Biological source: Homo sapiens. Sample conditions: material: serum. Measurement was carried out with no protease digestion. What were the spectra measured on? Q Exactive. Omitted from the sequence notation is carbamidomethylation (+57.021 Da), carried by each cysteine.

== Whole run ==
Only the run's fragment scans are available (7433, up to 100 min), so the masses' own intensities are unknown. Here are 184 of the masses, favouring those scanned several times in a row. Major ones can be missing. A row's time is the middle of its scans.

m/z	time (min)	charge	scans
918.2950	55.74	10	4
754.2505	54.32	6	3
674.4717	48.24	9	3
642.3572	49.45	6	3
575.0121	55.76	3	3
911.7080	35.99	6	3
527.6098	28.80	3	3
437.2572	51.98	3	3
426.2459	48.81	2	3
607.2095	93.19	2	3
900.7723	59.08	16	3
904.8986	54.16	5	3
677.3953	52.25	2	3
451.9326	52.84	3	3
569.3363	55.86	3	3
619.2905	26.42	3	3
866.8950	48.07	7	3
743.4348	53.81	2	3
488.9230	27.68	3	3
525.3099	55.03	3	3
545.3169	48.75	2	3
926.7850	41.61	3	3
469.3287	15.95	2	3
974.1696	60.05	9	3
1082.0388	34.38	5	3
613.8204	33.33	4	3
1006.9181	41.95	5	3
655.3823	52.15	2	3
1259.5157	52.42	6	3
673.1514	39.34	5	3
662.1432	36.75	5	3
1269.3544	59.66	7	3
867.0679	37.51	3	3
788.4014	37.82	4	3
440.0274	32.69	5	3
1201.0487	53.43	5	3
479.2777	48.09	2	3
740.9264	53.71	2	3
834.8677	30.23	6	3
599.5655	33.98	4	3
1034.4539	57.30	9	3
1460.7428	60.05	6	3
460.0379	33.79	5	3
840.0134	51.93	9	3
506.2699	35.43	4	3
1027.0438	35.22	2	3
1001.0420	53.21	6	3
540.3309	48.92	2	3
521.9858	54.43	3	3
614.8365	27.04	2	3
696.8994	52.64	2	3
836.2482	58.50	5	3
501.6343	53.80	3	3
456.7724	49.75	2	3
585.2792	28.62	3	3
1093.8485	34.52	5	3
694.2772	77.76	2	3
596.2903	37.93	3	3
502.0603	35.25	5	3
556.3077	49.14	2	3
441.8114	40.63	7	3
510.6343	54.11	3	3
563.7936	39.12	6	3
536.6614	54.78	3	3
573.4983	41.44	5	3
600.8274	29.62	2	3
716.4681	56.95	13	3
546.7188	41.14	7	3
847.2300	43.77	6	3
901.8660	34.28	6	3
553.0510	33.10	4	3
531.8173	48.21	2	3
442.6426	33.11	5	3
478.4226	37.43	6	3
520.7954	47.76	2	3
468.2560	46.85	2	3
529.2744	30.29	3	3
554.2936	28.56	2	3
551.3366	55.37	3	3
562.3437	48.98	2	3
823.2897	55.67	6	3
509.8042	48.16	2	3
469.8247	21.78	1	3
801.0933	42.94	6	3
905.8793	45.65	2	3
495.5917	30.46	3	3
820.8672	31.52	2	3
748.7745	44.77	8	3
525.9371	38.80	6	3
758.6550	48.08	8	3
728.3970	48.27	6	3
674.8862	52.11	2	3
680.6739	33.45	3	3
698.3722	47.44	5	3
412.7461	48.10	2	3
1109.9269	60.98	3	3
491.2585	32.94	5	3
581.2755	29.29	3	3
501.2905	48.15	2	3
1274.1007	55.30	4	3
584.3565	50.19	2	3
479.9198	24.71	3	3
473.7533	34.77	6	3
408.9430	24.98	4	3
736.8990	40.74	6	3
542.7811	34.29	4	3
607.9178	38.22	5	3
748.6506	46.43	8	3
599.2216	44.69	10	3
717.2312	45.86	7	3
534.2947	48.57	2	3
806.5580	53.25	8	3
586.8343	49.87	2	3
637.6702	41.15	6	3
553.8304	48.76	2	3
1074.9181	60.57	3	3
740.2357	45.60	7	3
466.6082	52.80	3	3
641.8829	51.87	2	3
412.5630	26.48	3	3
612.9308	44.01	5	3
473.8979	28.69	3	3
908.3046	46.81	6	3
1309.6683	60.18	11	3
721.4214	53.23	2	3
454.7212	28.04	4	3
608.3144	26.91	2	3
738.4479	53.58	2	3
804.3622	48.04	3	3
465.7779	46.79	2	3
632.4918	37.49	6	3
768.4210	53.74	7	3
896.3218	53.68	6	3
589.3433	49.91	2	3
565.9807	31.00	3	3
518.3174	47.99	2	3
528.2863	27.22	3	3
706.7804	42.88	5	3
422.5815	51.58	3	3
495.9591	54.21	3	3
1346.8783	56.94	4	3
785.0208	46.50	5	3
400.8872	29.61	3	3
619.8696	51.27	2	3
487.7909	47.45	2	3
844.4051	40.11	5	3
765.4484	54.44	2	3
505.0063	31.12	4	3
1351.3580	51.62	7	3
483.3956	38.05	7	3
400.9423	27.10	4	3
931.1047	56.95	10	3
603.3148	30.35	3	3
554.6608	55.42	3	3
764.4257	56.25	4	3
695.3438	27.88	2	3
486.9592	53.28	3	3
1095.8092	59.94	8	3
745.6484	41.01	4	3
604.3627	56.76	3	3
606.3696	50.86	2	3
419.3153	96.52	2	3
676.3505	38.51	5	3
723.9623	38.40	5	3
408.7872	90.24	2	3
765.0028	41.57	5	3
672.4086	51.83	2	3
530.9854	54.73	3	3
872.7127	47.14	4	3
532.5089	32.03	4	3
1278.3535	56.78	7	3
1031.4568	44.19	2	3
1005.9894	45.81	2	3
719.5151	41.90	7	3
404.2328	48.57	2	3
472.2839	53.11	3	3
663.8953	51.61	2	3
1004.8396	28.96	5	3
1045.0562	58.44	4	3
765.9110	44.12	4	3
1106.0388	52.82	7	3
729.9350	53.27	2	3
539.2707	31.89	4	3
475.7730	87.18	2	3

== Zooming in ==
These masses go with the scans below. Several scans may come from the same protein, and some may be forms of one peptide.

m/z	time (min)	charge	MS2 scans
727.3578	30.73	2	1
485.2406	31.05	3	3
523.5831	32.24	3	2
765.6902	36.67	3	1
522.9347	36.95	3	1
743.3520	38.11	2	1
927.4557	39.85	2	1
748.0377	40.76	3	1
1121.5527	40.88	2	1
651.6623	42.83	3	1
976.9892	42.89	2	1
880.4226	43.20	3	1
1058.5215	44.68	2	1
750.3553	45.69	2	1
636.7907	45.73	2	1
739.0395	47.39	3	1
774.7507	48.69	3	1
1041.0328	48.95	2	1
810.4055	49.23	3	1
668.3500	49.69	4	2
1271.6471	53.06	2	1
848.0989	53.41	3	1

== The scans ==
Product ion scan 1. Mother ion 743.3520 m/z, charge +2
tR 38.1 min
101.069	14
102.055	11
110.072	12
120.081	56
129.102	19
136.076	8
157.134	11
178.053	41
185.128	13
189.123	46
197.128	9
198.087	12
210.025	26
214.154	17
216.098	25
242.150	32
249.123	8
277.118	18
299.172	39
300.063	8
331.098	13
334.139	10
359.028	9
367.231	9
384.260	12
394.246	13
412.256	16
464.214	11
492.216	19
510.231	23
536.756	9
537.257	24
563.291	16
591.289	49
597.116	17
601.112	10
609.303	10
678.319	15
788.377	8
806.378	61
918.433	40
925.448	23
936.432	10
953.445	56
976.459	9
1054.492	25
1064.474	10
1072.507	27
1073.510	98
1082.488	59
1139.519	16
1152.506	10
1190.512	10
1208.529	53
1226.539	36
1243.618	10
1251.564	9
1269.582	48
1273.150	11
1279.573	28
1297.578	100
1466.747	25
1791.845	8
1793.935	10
Possible identities:
  GRDYVSQFEGSALG, probability 0.99
Ion assignments:
mz,ion
1297.58,b(12)
806.38,b(7)
1082.49,b(9)
120.08,immonium F
953.45,b(8)
1208.53,b(11)-18
591.29,b(5)
1269.58,a(12)
189.12,y(2)
1226.54,b(11)
1279.57,b(12)-18
1054.49,a(9)
216.10,SQ internal
925.45,a(8)
492.22,b(4)
277.12,FE internal
563.29,a(5)
1139.52,b(10)
678.32,b(6)
101.07,immonium Q
185.13,AL internal
198.09,SQ-18 internal
102.06,immonium E
157.13,AL-28 internal
1064.47,b(9)-18
334.14,FEG internal
249.12,FE-28 internal
136.08,immonium Y
Likely also present: QLGLPGPPDVPDHAA/2 at m/z 742.38, with b(2) 242.15, b(3) 299.17, b(4) 412.26, y(5) 510.23, y(9) 918.43, y(11) 1072.51

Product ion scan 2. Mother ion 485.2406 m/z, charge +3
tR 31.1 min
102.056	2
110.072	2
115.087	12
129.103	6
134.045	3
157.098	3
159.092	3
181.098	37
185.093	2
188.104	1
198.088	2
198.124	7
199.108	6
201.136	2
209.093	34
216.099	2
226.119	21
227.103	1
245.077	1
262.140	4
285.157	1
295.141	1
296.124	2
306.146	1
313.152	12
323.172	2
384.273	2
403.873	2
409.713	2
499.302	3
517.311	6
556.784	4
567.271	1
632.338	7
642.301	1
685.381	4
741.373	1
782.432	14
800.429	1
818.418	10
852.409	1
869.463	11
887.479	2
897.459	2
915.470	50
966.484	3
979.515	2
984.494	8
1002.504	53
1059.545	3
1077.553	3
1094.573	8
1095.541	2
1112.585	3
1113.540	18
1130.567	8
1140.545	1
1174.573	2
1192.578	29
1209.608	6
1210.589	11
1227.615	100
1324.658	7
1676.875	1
Possible identities:
  EPPQSPWDRVKD, probability 0.99
Ion assignments:
mz,ion
1227.62,y(10)
1002.50,y(8)
915.47,y(7)
209.09,b(2)-18
1192.58,b(10)
226.12,PQ internal
1113.54,y(9)-17
782.43,PWDRVK internal
313.15,PQS internal
1210.59,y(10)-17
818.42,y(6)
984.49,y(8)-18
1130.57,y(9)
1324.66,y(11)
632.34,y(5)
198.12,PQ-28 internal
517.31,y(4)
199.11,a(2)
1209.61,y(10)-18
556.78,y(9)-18^2
262.14,y(2)
134.05,y(1)
499.30,y(4)-18
157.10,SP-28 internal
159.09,immonium W
216.10,QS internal
102.06,a(1)
409.71,y(6)^2
1174.57,b(10)-18
185.09,SP internal
384.27,RVK internal
323.17,PPQ internal
897.46,y(7)-18
198.09,QS-18 internal
295.14,PQS-18 internal
227.10,b(2)
188.10,QS-28 internal
306.15,b(3)-18

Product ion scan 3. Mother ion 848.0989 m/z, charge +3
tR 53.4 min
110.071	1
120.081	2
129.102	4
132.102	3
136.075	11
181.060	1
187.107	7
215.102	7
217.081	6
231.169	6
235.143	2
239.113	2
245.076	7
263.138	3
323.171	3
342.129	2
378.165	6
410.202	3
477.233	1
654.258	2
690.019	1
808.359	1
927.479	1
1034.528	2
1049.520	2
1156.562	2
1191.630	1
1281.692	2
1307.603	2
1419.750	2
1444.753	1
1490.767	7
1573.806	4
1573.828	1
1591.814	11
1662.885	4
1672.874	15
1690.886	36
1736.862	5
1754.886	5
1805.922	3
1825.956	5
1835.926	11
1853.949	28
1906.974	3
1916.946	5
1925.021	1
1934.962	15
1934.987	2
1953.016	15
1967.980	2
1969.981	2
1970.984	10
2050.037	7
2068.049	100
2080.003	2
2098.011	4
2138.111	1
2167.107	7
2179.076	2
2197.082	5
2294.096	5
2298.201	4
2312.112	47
Possible identities:
  DEPPQSPWDRVKDLATVYVDVL, probability 0.90
Ion assignments:
mz,ion
2312.11,b(20)
1934.96,b(17)
136.08,immonium Y
245.08,b(2)
217.08,a(2)
378.17,YVD internal
231.17,y(2)
2197.08,b(19)
1916.95,b(17)-18
2294.10,b(20)-18
2098.01,b(18)
2298.20,y(20)
323.17,PPQ internal
132.10,y(1)
410.20,PPQS internal
2080.00,b(18)-18
1049.52,b(18)^2
2179.08,b(19)-18
1307.60,b(11)
1156.56,b(20)^2
342.13,b(3)
477.23,VYVD internal

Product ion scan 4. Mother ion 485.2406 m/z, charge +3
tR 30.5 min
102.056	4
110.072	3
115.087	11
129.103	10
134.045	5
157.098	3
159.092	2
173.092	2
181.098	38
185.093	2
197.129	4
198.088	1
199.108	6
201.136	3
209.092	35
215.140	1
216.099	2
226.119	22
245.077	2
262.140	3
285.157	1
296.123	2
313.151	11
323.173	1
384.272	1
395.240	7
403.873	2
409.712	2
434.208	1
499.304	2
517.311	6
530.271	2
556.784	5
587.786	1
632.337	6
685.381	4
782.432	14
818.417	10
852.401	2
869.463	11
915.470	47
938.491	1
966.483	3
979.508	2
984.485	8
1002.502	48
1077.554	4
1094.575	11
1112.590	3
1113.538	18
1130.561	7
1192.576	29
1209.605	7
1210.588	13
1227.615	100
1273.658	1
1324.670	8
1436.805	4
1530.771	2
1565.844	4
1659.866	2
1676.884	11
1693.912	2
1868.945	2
Same precursor as scan 2. Recurring here: that scan's y(5), y(6), y(6)^2, y(7), y(8), y(9), y(10) and y(11).
Possible identities:
  EPPQSPWDRVKD, probability 0.99
Ion assignments:
mz,ion
1227.62,y(10)
1002.50,y(8)
915.47,y(7)
209.09,b(2)-18
1192.58,b(10)
226.12,PQ internal
1113.54,y(9)-17
782.43,PWDRVK internal
1210.59,y(10)-17
313.15,PQS internal
818.42,y(6)
1324.67,y(11)
984.49,y(8)-18
1130.56,y(9)
1209.61,y(10)-18
632.34,y(5)
199.11,a(2)
517.31,y(4)
556.78,y(9)-18^2
134.05,y(1)
102.06,a(1)
262.14,y(2)
157.10,SP-28 internal
499.30,y(4)-18
159.09,immonium W
216.10,QS internal
185.09,SP internal
409.71,y(6)^2
198.09,QS-18 internal
323.17,PPQ internal
384.27,RVK internal
587.79,b(10)-18^2
434.21,b(4)-18

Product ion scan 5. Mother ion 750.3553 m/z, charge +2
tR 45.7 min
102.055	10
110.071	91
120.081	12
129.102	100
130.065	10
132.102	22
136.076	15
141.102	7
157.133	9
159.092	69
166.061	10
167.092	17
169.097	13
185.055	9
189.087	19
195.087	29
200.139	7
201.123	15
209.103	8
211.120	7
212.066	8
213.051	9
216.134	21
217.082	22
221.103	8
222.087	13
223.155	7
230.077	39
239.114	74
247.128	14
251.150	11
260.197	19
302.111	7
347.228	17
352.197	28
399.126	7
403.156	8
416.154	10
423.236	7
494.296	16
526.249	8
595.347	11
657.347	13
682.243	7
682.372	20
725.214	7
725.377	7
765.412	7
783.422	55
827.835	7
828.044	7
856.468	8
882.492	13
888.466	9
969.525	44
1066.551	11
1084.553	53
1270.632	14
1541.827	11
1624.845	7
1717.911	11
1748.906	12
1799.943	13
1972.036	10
Possible identities:
  DNWDSVTSTFSKL, probability 0.99
Ion assignments:
mz,ion
159.09,immonium W
783.42,y(7)
1084.55,y(10)
969.53,y(9)
230.08,b(2)
132.10,y(1)
682.37,y(6)
260.20,y(2)
347.23,y(3)
494.30,y(4)
1270.63,y(11)
882.49,y(8)
120.08,immonium F
595.35,y(5)
1066.55,y(10)-18
416.15,b(3)
213.05,b(2)-17
212.07,b(2)-18
765.41,y(7)-18
399.13,b(3)-17

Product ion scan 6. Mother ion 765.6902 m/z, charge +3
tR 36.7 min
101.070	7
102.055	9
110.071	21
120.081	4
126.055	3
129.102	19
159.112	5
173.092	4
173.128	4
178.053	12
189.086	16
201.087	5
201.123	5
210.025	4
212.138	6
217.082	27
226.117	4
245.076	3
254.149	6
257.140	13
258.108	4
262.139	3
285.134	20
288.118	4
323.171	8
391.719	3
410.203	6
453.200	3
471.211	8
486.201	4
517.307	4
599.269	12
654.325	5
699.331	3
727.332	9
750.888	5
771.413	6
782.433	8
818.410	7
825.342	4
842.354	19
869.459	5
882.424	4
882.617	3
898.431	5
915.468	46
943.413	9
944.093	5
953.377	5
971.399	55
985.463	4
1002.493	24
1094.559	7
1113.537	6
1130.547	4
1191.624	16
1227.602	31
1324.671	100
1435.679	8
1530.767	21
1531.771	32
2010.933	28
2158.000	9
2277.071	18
Relative to scan 2, the neutral mass is about 841.35 Da heavier. Recurring here: that scan's y(2), y(4), y(6), y(7), y(8), y(9), y(10) and y(11).
Possible identities:
  HFWQQDEPPQSPWDRVKD, probability 0.99
Ion assignments:
mz,ion
1324.67,y(11)
971.40,b(7)
915.47,y(7)
1227.60,y(10)
2010.93,y(16)
217.08,DE-28 internal
1002.49,y(8)
110.07,immonium H
285.13,b(2)
842.35,b(6)
257.14,a(2)
599.27,b(4)
2158.00,y(17)
727.33,b(5)
102.06,immonium E
323.17,PPQ internal
782.43,PWDRVK internal
471.21,b(3)
1435.68,y(12)-18
818.41,y(6)
101.07,immonium Q
410.20,PPQS internal
1113.54,y(9)-17
953.38,b(7)-18
654.33,y(11)-17^2
898.43,y(7)-17
1130.55,y(9)
825.34,b(6)-17
226.12,PQ internal
517.31,y(4)
486.20,b(7)^2
120.08,immonium F
985.46,y(8)-17
245.08,DE internal
453.20,b(3)-18
262.14,y(2)
699.33,a(5)

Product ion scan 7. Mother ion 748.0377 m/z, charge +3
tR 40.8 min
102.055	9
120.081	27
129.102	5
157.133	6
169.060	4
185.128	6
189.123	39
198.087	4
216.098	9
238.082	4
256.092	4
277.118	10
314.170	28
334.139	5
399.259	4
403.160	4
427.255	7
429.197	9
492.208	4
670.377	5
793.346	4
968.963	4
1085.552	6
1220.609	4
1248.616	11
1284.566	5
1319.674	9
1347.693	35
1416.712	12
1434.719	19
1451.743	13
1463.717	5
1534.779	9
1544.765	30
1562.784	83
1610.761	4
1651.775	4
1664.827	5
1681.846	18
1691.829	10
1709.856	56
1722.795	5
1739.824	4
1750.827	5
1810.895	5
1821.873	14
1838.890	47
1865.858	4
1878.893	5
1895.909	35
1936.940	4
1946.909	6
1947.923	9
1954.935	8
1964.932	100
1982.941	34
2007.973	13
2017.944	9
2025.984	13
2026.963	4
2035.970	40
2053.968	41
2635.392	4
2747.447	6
Relative to scan 1, this peptide measures about 756.40 Da heavier. Shared peaks include that scan's y(2). Shifted by that mass: scan 1's b(4) to 1248.62 (b(11) here), b(5) to 1347.69 (b(12) here), b(6) to 1434.72 (b(13) here), b(7) to 1562.78 (b(14) here), b(8) to 1709.86 (b(15) here).
Possible identities:
  VDVLKDSGRDYVSQFEGSALG, probability 0.99
Ion assignments:
mz,ion
1964.93,b(18)-18
1562.78,b(14)
1709.86,b(15)
1838.89,b(16)
2053.97,b(19)
2035.97,b(19)-18
189.12,y(2)
1895.91,b(17)
1347.69,b(12)
1982.94,b(18)
1544.77,b(14)-18
314.17,b(3)
120.08,immonium F
1434.72,b(13)
1681.85,a(15)
1821.87,b(16)-17
2025.98,a(19)
1416.71,b(13)-18
1248.62,b(11)
277.12,FE internal
1691.83,b(15)-18
1534.78,a(14)
216.10,SQ internal
102.06,immonium E
1954.94,a(18)
427.26,b(4)
185.13,AL internal
1085.55,b(10)
157.13,AL-28 internal
334.14,FEG internal
1810.90,a(16)
1878.89,b(17)-17
670.38,b(6)
198.09,SQ-18 internal
492.21,SQFE internal
399.26,a(4)

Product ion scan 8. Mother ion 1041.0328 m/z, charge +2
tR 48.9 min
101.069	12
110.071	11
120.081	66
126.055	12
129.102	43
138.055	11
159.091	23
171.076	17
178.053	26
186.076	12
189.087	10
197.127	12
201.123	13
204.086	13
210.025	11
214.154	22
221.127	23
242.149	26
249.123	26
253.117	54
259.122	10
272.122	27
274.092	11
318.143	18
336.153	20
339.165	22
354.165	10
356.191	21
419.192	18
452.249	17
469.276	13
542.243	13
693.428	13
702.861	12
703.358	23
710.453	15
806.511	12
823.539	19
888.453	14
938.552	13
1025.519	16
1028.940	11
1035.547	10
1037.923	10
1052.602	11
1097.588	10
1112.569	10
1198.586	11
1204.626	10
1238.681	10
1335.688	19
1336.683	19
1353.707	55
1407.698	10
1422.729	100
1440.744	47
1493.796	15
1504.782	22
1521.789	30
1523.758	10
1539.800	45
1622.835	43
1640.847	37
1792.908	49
Possible identities:
  QLNLKLLDNWDSVTSTFS, probability 0.99
Ion assignments:
mz,ion
1422.73,b(12)-18
120.08,immonium F
1353.71,b(11)
253.12,y(2)
1440.74,b(12)
1539.80,b(13)
1622.84,b(14)-18
1640.85,b(14)
1521.79,b(13)-18
249.12,TF internal
242.15,b(2)
221.13,TF-28 internal
159.09,immonium W
214.15,a(2)
339.17,b(3)-17
356.19,b(3)
336.15,y(3)-18
823.54,b(7)
1336.68,b(11)-17
1335.69,b(11)-18
171.08,TS-18 internal
452.25,b(4)-17
710.45,b(6)
938.55,b(8)
469.28,b(4)
542.24,y(5)
201.12,VT internal
693.43,b(6)-17
806.51,b(7)-17
101.07,a(1)
1052.60,b(9)
1238.68,b(10)
189.09,TS internal
354.17,y(3)

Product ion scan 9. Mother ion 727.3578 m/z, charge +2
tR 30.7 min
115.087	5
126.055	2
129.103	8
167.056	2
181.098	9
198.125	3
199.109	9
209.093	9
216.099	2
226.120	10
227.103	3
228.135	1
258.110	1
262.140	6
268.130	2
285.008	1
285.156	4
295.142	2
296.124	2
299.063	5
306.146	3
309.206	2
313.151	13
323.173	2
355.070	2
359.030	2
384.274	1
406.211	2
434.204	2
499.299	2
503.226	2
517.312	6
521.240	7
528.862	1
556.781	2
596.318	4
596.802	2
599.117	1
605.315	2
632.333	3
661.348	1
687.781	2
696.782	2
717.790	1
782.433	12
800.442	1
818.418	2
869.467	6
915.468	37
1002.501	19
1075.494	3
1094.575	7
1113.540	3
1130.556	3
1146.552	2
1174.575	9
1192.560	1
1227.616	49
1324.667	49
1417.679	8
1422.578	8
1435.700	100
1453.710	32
Same neutral mass as scan 2, at another charge and at about the same time. Recurring here: that scan's y(4), y(5), y(6), y(7), y(8), y(9), y(10) and y(11).
Possible identities:
  EPPQSPWDRVKD, probability 0.99
Ion assignments:
mz,ion
1227.62,y(10)
1324.67,y(11)
915.47,y(7)
1453.71,precursor
1002.50,y(8)
313.15,PQS internal
782.43,PWDRVK internal
226.12,PQ internal
199.11,a(2)
209.09,b(2)-18
1174.58,b(10)-18
521.24,b(5)-18
517.31,y(4)
262.14,y(2)
227.10,b(2)
1130.56,y(9)
306.15,b(3)-18
198.13,PQ-28 internal
632.33,y(5)
1075.49,b(9)-18
1113.54,y(9)-17
323.17,PPQ internal
216.10,QS internal
295.14,PQS-18 internal
434.20,b(4)-18
818.42,y(6)
556.78,y(9)-18^2
499.30,y(4)-18
384.27,RVK internal

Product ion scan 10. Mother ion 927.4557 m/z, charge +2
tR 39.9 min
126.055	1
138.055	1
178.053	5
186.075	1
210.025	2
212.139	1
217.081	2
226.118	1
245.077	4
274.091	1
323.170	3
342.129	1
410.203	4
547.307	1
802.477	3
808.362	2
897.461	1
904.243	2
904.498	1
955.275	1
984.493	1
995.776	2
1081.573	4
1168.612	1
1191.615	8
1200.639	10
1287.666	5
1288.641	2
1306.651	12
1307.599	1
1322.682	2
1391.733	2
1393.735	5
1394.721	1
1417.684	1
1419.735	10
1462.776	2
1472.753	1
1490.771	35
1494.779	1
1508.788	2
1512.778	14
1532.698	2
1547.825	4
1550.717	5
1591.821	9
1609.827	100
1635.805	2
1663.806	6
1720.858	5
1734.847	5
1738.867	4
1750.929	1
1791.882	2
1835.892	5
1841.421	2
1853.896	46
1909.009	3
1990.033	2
Against scan 3, this peptide measures about 688.38 Da lighter. Shared peaks include scan 3's b(2), b(3) and b(11). Shifted by that mass: that scan's y(20) to 1609.83 (y(14) here).
Possible identities:
  DEPPQSPWDRVKDLAT, probability 0.99
Ion assignments:
mz,ion
1609.83,y(14)
1853.90,precursor
1512.78,y(13)
1200.64,y(10)
1591.82,y(14)-18
1663.81,b(14)
1287.67,y(11)
1720.86,y(15)-18
1550.72,b(13)
1734.85,b(15)
1738.87,y(15)
245.08,b(2)
410.20,PPQS internal
323.17,PPQ internal
802.48,y(7)
217.08,a(2)
1532.70,b(13)-18
1635.81,a(14)
1307.60,b(11)
342.13,b(3)
226.12,PQ internal
1494.78,y(13)-18
547.31,y(5)
1417.68,b(12)-18

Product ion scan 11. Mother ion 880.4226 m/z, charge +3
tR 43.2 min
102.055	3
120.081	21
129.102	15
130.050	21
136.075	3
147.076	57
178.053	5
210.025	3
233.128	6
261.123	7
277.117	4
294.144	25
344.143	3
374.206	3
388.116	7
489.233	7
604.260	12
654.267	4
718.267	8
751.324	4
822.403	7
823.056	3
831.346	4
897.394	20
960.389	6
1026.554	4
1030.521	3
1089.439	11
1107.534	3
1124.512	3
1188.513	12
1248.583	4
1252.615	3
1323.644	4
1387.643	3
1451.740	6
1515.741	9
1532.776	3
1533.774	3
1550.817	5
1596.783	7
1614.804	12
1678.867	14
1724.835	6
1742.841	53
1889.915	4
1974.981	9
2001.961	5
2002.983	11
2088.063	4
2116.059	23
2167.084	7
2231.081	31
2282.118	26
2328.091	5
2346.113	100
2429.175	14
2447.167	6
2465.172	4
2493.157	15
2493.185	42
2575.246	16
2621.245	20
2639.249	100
Possible identities:
  [Gln->pyro-Glu]-QEM[Oxidation]SKDLEEVKAKVQPYLDDFQ, probability 0.99
Ion assignments:
mz,ion
2346.11,b(20)
2639.25,precursor
147.08,y(1)
1742.84,b(15)
2493.19,b(21)
2231.08,b(19)
2282.12,b(20)-64
294.14,y(2)
2116.06,b(18)
120.08,immonium F
130.05,y(1)-17
897.39,y(7)
2429.18,b(21)-64
1678.87,b(15)-64
604.26,PYLDD internal
1188.51,b(10)
1614.80,b(14)
1089.44,b(9)
2002.98,b(17)
1974.98,a(17)
1515.74,b(13)
718.27,b(6)
261.12,PY internal
388.12,b(3)
489.23,PYLD internal
2167.08,b(19)-64
1596.78,b(14)-18
1724.84,b(15)-18
960.39,b(8)
233.13,PY-28 internal
1451.74,y(12)
1550.82,y(13)
2328.09,b(20)-18
1323.64,y(11)
831.35,b(7)
277.12,y(2)-17
751.32,PYLDDF internal
2465.17,a(21)
2088.06,a(18)
654.27,b(6)-64
136.08,immonium Y
1533.77,y(13)-17
374.21,PYL internal
1252.62,y(10)
1124.51,y(9)
1387.64,b(12)
1107.53,b(19)-17^2
344.14,LDD internal
102.06,immonium E

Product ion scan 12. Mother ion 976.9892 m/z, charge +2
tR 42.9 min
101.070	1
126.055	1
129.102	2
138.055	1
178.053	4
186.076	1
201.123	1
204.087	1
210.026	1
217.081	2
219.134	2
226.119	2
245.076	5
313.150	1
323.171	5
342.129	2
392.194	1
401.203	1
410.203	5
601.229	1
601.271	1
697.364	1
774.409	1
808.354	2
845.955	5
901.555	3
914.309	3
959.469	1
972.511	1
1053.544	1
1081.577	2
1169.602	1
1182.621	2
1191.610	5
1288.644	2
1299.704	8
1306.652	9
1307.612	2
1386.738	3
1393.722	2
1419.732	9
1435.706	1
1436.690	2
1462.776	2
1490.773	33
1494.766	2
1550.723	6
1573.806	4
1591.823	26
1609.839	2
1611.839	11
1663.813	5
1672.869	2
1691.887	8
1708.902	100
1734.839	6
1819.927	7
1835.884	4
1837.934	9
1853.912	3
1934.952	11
Relative to scan 10, this peptide measures about 99.07 Da heavier. The peaks in common include scan 10's b(2), b(3), b(11), b(13), b(14) and b(15). Shifted by that mass: that scan's y(7) to 901.56 (y(8) here), y(10) to 1299.70 (y(11) here), y(11) to 1386.74 (y(12) here), y(13) to 1611.84 (y(14) here), y(14) to 1708.90 (y(15) here).
Possible identities:
  DEPPQSPWDRVKDLATV, probability 0.99
Ion assignments:
mz,ion
1708.90,y(15)
1611.84,y(14)
1837.93,y(16)
1691.89,y(15)-17
1299.70,y(11)
1819.93,y(16)-18
1734.84,b(15)
1550.72,b(13)
245.08,b(2)
845.96,y(15)-18^2
323.17,PPQ internal
410.20,PPQS internal
1663.81,b(14)
1835.88,b(16)
901.56,y(8)
1386.74,y(12)
217.08,a(2)
219.13,y(2)
1307.61,b(11)
342.13,b(3)
226.12,PQ internal
313.15,PQS internal
201.12,y(2)-18
401.20,DLAT internal
1435.71,b(12)
101.07,immonium Q

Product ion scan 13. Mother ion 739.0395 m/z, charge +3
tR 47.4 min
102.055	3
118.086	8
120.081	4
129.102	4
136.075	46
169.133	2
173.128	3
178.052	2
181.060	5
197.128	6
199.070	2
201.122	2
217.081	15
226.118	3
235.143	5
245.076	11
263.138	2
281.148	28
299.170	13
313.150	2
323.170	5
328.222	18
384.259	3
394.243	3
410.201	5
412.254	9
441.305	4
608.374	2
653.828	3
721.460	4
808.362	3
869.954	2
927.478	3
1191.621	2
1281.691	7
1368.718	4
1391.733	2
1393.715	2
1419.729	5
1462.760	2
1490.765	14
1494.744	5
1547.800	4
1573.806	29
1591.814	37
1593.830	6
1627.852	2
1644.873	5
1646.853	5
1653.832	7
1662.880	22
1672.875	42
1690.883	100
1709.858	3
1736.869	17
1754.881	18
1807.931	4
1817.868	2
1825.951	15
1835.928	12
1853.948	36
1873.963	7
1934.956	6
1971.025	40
Relative to scan 12, this peptide measures about 262.13 Da heavier. Recurring here: that scan's b(2). Shifted by that mass: that scan's y(14) to 1873.96 (y(16) here), y(15) to 1971.03 (y(17) here).
Possible identities:
  DEPPQSPWDRVKDLATVYV, probability 0.90
Ion assignments:
mz,ion
136.08,immonium Y
1971.03,y(17)
281.15,y(2)
217.08,a(2)
245.08,b(2)
118.09,y(1)
1873.96,y(16)
1934.96,b(17)
410.20,PPQS internal
323.17,PPQ internal
102.06,immonium E
313.15,PQS internal
263.14,y(2)-18
1817.87,b(16)-18

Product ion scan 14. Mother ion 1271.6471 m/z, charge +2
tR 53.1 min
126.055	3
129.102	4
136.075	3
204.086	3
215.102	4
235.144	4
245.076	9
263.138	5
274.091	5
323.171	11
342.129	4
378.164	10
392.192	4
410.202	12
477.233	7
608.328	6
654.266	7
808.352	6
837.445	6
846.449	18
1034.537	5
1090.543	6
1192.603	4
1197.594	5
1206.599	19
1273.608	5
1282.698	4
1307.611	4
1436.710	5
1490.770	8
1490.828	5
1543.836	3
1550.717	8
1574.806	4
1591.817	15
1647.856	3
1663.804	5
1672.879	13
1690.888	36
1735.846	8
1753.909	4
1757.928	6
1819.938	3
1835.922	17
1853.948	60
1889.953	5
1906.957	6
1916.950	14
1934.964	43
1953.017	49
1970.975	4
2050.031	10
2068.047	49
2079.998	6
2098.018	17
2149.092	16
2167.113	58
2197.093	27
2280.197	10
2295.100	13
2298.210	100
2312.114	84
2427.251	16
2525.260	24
Same neutral mass as scan 3, at another charge and at about the same time. Recurring here: scan 3's b(2), b(3), b(17), b(18), b(19), b(20) and y(20).
Possible identities:
  DEPPQSPWDRVKDLATVYVDVL, probability 0.99
Ion assignments:
mz,ion
2298.21,y(20)
2312.11,b(20)
1934.96,b(17)
2197.09,b(19)
2098.02,b(18)
2427.25,y(21)
1916.95,b(17)-18
2295.10,b(20)-17
410.20,PPQS internal
323.17,PPQ internal
2280.20,y(20)-18
378.16,YVD internal
245.08,b(2)
1550.72,b(13)
477.23,VYVD internal
654.27,b(6)
2080.00,b(18)-18
1906.96,a(17)
608.33,y(5)
1090.54,b(19)-17^2
1663.80,b(14)
263.14,VY internal
342.13,b(3)
235.14,VY-28 internal
215.10,VD internal
136.08,immonium Y

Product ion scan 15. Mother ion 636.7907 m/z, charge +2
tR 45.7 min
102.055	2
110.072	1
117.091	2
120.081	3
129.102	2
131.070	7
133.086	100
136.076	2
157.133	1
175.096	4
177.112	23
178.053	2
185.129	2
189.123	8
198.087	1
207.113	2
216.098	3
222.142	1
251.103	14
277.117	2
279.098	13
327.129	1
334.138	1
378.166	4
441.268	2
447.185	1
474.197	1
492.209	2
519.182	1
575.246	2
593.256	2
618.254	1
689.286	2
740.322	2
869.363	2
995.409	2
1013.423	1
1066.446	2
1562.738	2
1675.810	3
Relative to scan 1, the neutral mass is about 213.12 Da lighter. Recurring here: scan 1's y(2). Shifted by that mass: that scan's b(4) to 279.10 (b(2) here), b(5) to 378.17 (b(3) here), b(7) to 593.26 (b(5) here), b(8) to 740.32 (b(6) here), b(9) to 869.36 (b(7) here).
Possible identities:
  DYVSQFEGSALG, probability 0.99
Ion assignments:
mz,ion
251.10,a(2)
279.10,b(2)
189.12,y(2)
378.17,b(3)
120.08,immonium F
216.10,GSA internal
740.32,b(6)
136.08,immonium Y
102.06,immonium E
995.41,b(9)-18
869.36,b(7)
492.21,SQFE internal
575.25,b(5)-18
593.26,b(5)
1066.45,b(10)-18
447.19,b(4)-18
198.09,GSA-18 internal
334.14,FEG internal
1013.42,b(9)

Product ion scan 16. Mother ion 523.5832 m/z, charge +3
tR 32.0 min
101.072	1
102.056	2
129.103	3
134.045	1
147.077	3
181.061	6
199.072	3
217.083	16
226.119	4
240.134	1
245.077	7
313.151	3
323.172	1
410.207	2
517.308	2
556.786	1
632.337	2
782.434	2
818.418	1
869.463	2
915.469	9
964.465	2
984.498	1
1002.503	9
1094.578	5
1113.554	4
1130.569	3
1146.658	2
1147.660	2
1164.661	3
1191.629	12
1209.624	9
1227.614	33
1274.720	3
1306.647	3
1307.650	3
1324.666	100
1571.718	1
Compared with scan 9, the neutral mass is about 115.03 Da heavier. Shared peaks include that scan's y(4), y(5), y(6), y(7), y(8), y(9), y(10) and y(11).
Possible identities:
  DEPPQSPWDRVKD, probability 0.99
Ion assignments:
mz,ion
1324.67,y(11)
1227.61,y(10)
217.08,a(2)
915.47,y(7)
1002.50,y(8)
245.08,b(2)
226.12,PQ internal
1307.65,y(11)-17
1306.65,y(11)-18
1130.57,y(9)
313.15,PQS internal
102.06,immonium E
517.31,y(4)
410.21,PPQS internal
782.43,PWDRVK internal
632.34,y(5)
101.07,immonium Q
323.17,PPQ internal
984.50,y(8)-18
134.05,y(1)
818.42,y(6)

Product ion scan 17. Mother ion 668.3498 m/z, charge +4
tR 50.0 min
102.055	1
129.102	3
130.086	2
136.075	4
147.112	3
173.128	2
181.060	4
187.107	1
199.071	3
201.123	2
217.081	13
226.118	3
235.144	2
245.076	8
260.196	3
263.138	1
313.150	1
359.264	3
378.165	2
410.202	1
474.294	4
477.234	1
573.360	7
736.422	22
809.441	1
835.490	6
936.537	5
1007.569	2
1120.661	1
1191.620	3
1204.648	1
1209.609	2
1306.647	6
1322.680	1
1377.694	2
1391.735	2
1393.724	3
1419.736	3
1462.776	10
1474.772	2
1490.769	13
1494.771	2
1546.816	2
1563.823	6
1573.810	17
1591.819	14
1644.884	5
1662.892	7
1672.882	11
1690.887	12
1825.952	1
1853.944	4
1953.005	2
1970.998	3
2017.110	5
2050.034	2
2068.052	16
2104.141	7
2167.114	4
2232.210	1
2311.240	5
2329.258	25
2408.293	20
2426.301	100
Compared with scan 14, this peptide measures about 128.09 Da heavier. Shared peaks include scan 14's b(2). Moved by the same mass: scan 14's y(5) to 736.42 (y(6) here), y(20) to 2426.30 (y(21) here).
Possible identities:
  DEPPQSPWDRVKDLATVYVDVLK, probability 0.99
Ion assignments:
mz,ion
2426.30,y(21)
2329.26,y(20)
736.42,y(6)
2408.29,y(21)-18
217.08,a(2)
245.08,b(2)
2104.14,y(18)
573.36,y(5)
835.49,y(7)
936.54,y(8)
2017.11,y(17)
2311.24,y(20)-18
474.29,y(4)
136.08,immonium Y
147.11,y(1)
359.26,y(3)
260.20,y(2)
129.10,y(1)-18
226.12,PQ internal
173.13,TV-28 internal
201.12,TV internal
378.17,YVD internal
235.14,VY-28 internal
130.09,y(1)-17
1007.57,y(9)
477.23,VYVD internal
313.15,PQS internal
263.14,VY internal
102.06,immonium E
2232.21,y(19)
809.44,y(21)^3
1204.65,y(21)-18^2
1120.66,y(10)
410.20,PPQS internal

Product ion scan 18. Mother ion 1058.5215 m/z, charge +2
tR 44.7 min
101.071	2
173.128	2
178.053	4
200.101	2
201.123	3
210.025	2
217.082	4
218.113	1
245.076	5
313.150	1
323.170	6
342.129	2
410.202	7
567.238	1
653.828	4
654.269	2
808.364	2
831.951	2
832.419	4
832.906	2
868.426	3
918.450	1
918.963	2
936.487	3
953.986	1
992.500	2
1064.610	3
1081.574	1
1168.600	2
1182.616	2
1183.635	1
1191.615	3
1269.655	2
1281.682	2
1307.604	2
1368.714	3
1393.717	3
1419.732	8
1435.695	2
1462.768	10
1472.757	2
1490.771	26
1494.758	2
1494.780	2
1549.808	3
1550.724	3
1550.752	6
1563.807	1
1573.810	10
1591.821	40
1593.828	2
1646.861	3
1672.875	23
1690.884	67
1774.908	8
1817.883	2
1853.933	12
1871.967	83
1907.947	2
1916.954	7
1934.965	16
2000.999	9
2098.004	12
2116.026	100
Relative to scan 13, this peptide measures about 99.07 Da lighter. Shared peaks include scan 13's b(2) and b(17). Shifted by that mass: that scan's y(16) to 1774.91 (y(15) here), y(17) to 1871.97 (y(16) here).
Possible identities:
  DEPPQSPWDRVKDLATVY, probability 0.99
Ion assignments:
mz,ion
2116.03,precursor
1871.97,y(16)
1934.97,b(17)
1462.77,y(12)
2001.00,y(17)
1774.91,y(15)
410.20,PPQS internal
1916.95,b(17)-18
323.17,PPQ internal
245.08,b(2)
217.08,a(2)
936.49,y(16)^2
1064.61,y(9)
1549.81,y(13)
1550.72,b(13)
1817.88,b(16)-18
654.27,b(6)
342.13,b(3)
992.50,y(17)-17^2
1307.60,b(11)
1435.70,b(12)
101.07,immonium Q
918.45,b(16)^2
313.15,PQS internal
567.24,b(5)

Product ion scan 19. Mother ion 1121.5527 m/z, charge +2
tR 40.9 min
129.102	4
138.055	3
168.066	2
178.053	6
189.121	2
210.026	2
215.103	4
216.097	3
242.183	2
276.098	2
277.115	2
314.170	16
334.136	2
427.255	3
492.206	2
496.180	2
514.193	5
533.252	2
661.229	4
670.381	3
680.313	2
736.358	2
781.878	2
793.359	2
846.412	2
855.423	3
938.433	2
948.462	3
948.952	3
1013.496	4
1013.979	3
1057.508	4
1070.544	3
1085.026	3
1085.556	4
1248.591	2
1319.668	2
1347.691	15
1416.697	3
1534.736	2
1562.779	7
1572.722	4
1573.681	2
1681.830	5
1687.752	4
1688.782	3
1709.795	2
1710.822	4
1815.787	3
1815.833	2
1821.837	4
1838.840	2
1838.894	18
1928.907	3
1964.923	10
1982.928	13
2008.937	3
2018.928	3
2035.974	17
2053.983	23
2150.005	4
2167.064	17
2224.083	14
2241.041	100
Same neutral mass as scan 7, in a different charge state and at about the same time. Recurring here: that scan's b(6), b(10), b(12), b(14), b(16), b(18), b(19) and y(2).
Possible identities:
  VDVLKDSGRDYVSQFEGSALG, probability 0.99
Ion assignments:
mz,ion
2053.98,b(19)
1838.89,b(16)
2035.97,b(19)-18
2167.06,b(20)
314.17,b(3)
1347.69,b(12)
1982.93,b(18)
1964.92,b(18)-18
1562.78,b(14)
1687.75,y(16)
2150.01,b(20)-17
1821.84,b(16)-17
215.10,b(2)
1085.56,b(10)
1572.72,y(15)
670.38,b(6)
1928.91,y(18)
427.26,b(4)
948.46,b(17)^2
855.42,b(15)^2
216.10,SQ internal
1416.70,b(13)-18
680.31,y(7)
492.21,SQFE internal
533.25,y(6)
1815.83,y(17)
189.12,y(2)
846.41,b(15)-18^2

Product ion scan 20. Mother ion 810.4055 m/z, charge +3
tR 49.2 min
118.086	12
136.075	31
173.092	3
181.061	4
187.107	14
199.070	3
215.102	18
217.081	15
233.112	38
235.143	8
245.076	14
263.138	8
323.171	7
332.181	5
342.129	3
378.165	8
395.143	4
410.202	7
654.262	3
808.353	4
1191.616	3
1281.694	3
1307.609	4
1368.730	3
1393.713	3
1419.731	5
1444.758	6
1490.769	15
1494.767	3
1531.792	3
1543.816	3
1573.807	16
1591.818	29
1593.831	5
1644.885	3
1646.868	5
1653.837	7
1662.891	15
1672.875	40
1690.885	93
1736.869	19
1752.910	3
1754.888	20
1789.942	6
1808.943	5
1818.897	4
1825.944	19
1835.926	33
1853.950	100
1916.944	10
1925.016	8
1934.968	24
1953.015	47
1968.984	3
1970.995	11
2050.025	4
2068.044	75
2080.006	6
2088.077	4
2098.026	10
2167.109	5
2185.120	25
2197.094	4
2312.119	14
Against scan 3, the neutral mass is about 113.08 Da lighter. Shared peaks include scan 3's b(2), b(3), b(11), b(17), b(18), b(19) and b(20). Moved by the same mass: scan 3's y(2) to 118.09 (y(1) here), y(20) to 2185.12 (y(19) here).
Possible identities:
  DEPPQSPWDRVKDLATVYVDV, probability 0.90
Ion assignments:
mz,ion
233.11,y(2)
136.08,immonium Y
2185.12,y(19)
1934.97,b(17)
215.10,y(2)-18
217.08,a(2)
245.08,b(2)
2312.12,b(20)
118.09,y(1)
1916.94,b(17)-18
2098.03,b(18)
378.17,YVD internal
323.17,PPQ internal
410.20,PPQS internal
2080.01,b(18)-18
2167.11,y(19)-18
332.18,y(3)
2088.08,y(18)
1307.61,b(11)
2197.09,b(19)
342.13,b(3)
654.26,b(6)

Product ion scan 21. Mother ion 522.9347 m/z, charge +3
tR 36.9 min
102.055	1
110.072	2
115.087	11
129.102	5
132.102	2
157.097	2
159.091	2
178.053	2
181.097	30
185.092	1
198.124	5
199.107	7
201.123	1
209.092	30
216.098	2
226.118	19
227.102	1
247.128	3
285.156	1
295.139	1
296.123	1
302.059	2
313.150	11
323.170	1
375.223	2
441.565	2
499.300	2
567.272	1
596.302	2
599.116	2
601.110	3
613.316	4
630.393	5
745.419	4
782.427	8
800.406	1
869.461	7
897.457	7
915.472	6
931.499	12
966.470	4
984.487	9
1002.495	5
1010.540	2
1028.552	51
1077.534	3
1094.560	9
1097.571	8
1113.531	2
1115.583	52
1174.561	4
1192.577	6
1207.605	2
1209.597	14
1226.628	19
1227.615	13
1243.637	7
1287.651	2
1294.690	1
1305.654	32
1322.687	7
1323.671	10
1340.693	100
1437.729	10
Against scan 9, the neutral mass is about 113.08 Da heavier. Recurring here: scan 9's b(2). Moved by the same mass: scan 9's y(2) to 375.22 (y(3) here), y(4) to 630.39 (y(5) here), y(5) to 745.42 (y(6) here), y(6) to 931.50 (y(7) here), y(7) to 1028.55 (y(8) here).
Possible identities:
  EPPQSPWDRVKDL, probability 0.99
Ion assignments:
mz,ion
1340.69,y(11)
1115.58,y(9)
1028.55,y(8)
209.09,b(2)-18
226.12,PQ internal
931.50,y(7)
313.15,PQS internal
1323.67,y(11)-17
1097.57,y(9)-18
782.43,PWDRVK internal
199.11,a(2)
1322.69,y(11)-18
1243.64,y(10)
1192.58,b(10)
198.12,PQ-28 internal
630.39,y(5)
745.42,y(6)
613.32,y(10)-18^2
1174.56,b(10)-18
247.13,y(2)
132.10,y(1)
375.22,y(3)
216.10,QS internal
157.10,SP-28 internal
1010.54,y(8)-18
499.30,DRVK internal
159.09,immonium W
102.06,a(1)
295.14,PQS-18 internal
323.17,PPQ internal
185.09,SP internal
227.10,b(2)

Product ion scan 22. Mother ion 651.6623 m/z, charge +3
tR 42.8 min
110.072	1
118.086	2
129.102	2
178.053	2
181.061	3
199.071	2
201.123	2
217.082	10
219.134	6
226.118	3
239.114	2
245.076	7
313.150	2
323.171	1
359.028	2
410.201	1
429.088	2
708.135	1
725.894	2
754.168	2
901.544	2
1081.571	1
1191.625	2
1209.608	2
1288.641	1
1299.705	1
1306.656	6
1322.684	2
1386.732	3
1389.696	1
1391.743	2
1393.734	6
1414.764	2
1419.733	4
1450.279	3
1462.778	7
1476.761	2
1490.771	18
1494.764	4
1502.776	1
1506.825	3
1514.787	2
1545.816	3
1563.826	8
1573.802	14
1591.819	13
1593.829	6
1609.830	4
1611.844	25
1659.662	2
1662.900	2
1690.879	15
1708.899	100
The same neutral mass as scan 12, in a different charge state and at about the same time. The peaks in common include scan 12's b(2), y(2), y(8), y(11), y(12), y(14) and y(15).
Possible identities:
  DEPPQSPWDRVKDLATV, probability 0.99
Ion assignments:
mz,ion
1708.90,y(15)
1611.84,y(14)
1690.88,y(15)-18
217.08,a(2)
245.08,b(2)
219.13,y(2)
1593.83,y(14)-18
1386.73,y(12)
226.12,PQ internal
118.09,y(1)
1514.79,y(13)
201.12,y(2)-18
313.15,PQS internal
901.54,y(8)
1299.71,y(11)
410.20,PPQS internal
323.17,PPQ internal

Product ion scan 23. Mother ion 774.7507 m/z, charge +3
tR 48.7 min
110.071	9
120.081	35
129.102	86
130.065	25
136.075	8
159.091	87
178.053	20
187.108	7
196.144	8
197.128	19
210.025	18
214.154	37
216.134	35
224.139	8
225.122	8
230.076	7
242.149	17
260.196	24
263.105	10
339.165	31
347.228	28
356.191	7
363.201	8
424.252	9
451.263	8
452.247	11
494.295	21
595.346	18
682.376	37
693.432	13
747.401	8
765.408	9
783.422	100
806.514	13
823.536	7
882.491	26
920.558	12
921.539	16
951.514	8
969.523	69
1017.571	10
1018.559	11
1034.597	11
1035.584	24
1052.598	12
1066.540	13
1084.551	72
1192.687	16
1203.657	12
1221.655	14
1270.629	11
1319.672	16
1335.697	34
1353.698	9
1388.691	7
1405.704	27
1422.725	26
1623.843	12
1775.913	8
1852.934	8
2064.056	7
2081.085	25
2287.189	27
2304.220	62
Compared with scan 8, the neutral mass is about 241.18 Da heavier. Recurring here: scan 8's b(2), b(3), b(7) and b(9). Moved by the same mass: that scan's y(2) to 494.30 (y(4) here), y(3) to 595.35 (y(5) here), y(5) to 783.42 (y(7) here).
Possible identities:
  QLNLKLLDNWDSVTSTFSKL, probability 0.99
Ion assignments:
mz,ion
783.42,y(7)
159.09,immonium W
1084.55,y(10)
969.52,y(9)
214.15,a(2)
682.38,y(6)
120.08,immonium F
216.13,SK internal
1335.70,b(11)-18
339.17,b(3)-17
347.23,y(3)
1422.73,b(12)-18
882.49,y(8)
2081.09,y(18)
1035.58,b(9)-17
260.20,y(2)
494.30,y(4)
595.35,y(5)
242.15,b(2)
921.54,b(8)-17
1221.66,b(10)-17
1066.54,y(10)-18
693.43,b(6)-17
806.51,b(7)-17
920.56,b(8)-18
1052.60,b(9)
1623.84,b(14)-17
452.25,b(4)-17
1034.60,b(9)-18
1270.63,y(11)
765.41,y(7)-18
225.12,b(2)-17
451.26,b(4)-18
951.51,y(9)-18
363.20,FSK internal
224.14,b(2)-18
187.11,SV internal
2064.06,y(18)-17
230.08,DN internal
356.19,b(3)
823.54,b(7)

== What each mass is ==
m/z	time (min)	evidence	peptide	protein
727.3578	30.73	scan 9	EPPQSPWDRVKD	APOA1
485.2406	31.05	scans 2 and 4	EPPQSPWDRVKD	APOA1
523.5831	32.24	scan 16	DEPPQSPWDRVKD	APOA1
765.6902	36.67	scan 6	HFWQQDEPPQSPWDRVKD	APOA1
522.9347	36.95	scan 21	EPPQSPWDRVKDL	APOA1
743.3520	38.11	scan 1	GRDYVSQFEGSALG	APOA1
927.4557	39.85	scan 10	DEPPQSPWDRVKDLAT	APOA1
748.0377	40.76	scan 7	VDVLKDSGRDYVSQFEGSALG	APOA1
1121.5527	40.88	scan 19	VDVLKDSGRDYVSQFEGSALG	APOA1
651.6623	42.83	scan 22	DEPPQSPWDRVKDLATV	APOA1
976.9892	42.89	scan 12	DEPPQSPWDRVKDLATV	APOA1
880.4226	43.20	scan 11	[Gln->pyro-Glu]-QEM[Oxidation]SKDLEEVKAKVQPYLDDFQ	APOA1
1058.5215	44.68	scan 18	DEPPQSPWDRVKDLATVY	APOA1
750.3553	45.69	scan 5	DNWDSVTSTFSKL	APOA1
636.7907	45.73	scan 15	DYVSQFEGSALG	APOA1
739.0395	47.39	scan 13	DEPPQSPWDRVKDLATVYV	APOA1
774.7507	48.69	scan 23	QLNLKLLDNWDSVTSTFSKL	APOA1
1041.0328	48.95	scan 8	QLNLKLLDNWDSVTSTFS	APOA1
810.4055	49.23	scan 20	DEPPQSPWDRVKDLATVYVDV	APOA1
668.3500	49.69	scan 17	DEPPQSPWDRVKDLATVYVDVLK	APOA1
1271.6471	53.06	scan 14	DEPPQSPWDRVKDLATVYVDVL	APOA1
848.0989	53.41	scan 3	DEPPQSPWDRVKDLATVYVDVL	APOA1

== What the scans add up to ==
- Scans 1, 2, 3, 4, 5, 6, 7, 8, 9, 10, 11, 12, 13, 14, 15, 16, 17, 18, 19, 20, 21, 22 and 23: 18 peptides of Apolipoprotein A-I (APOA1, P02647). These scans cover residues 20-63, 65-84 and 108-129 of its 267 residues.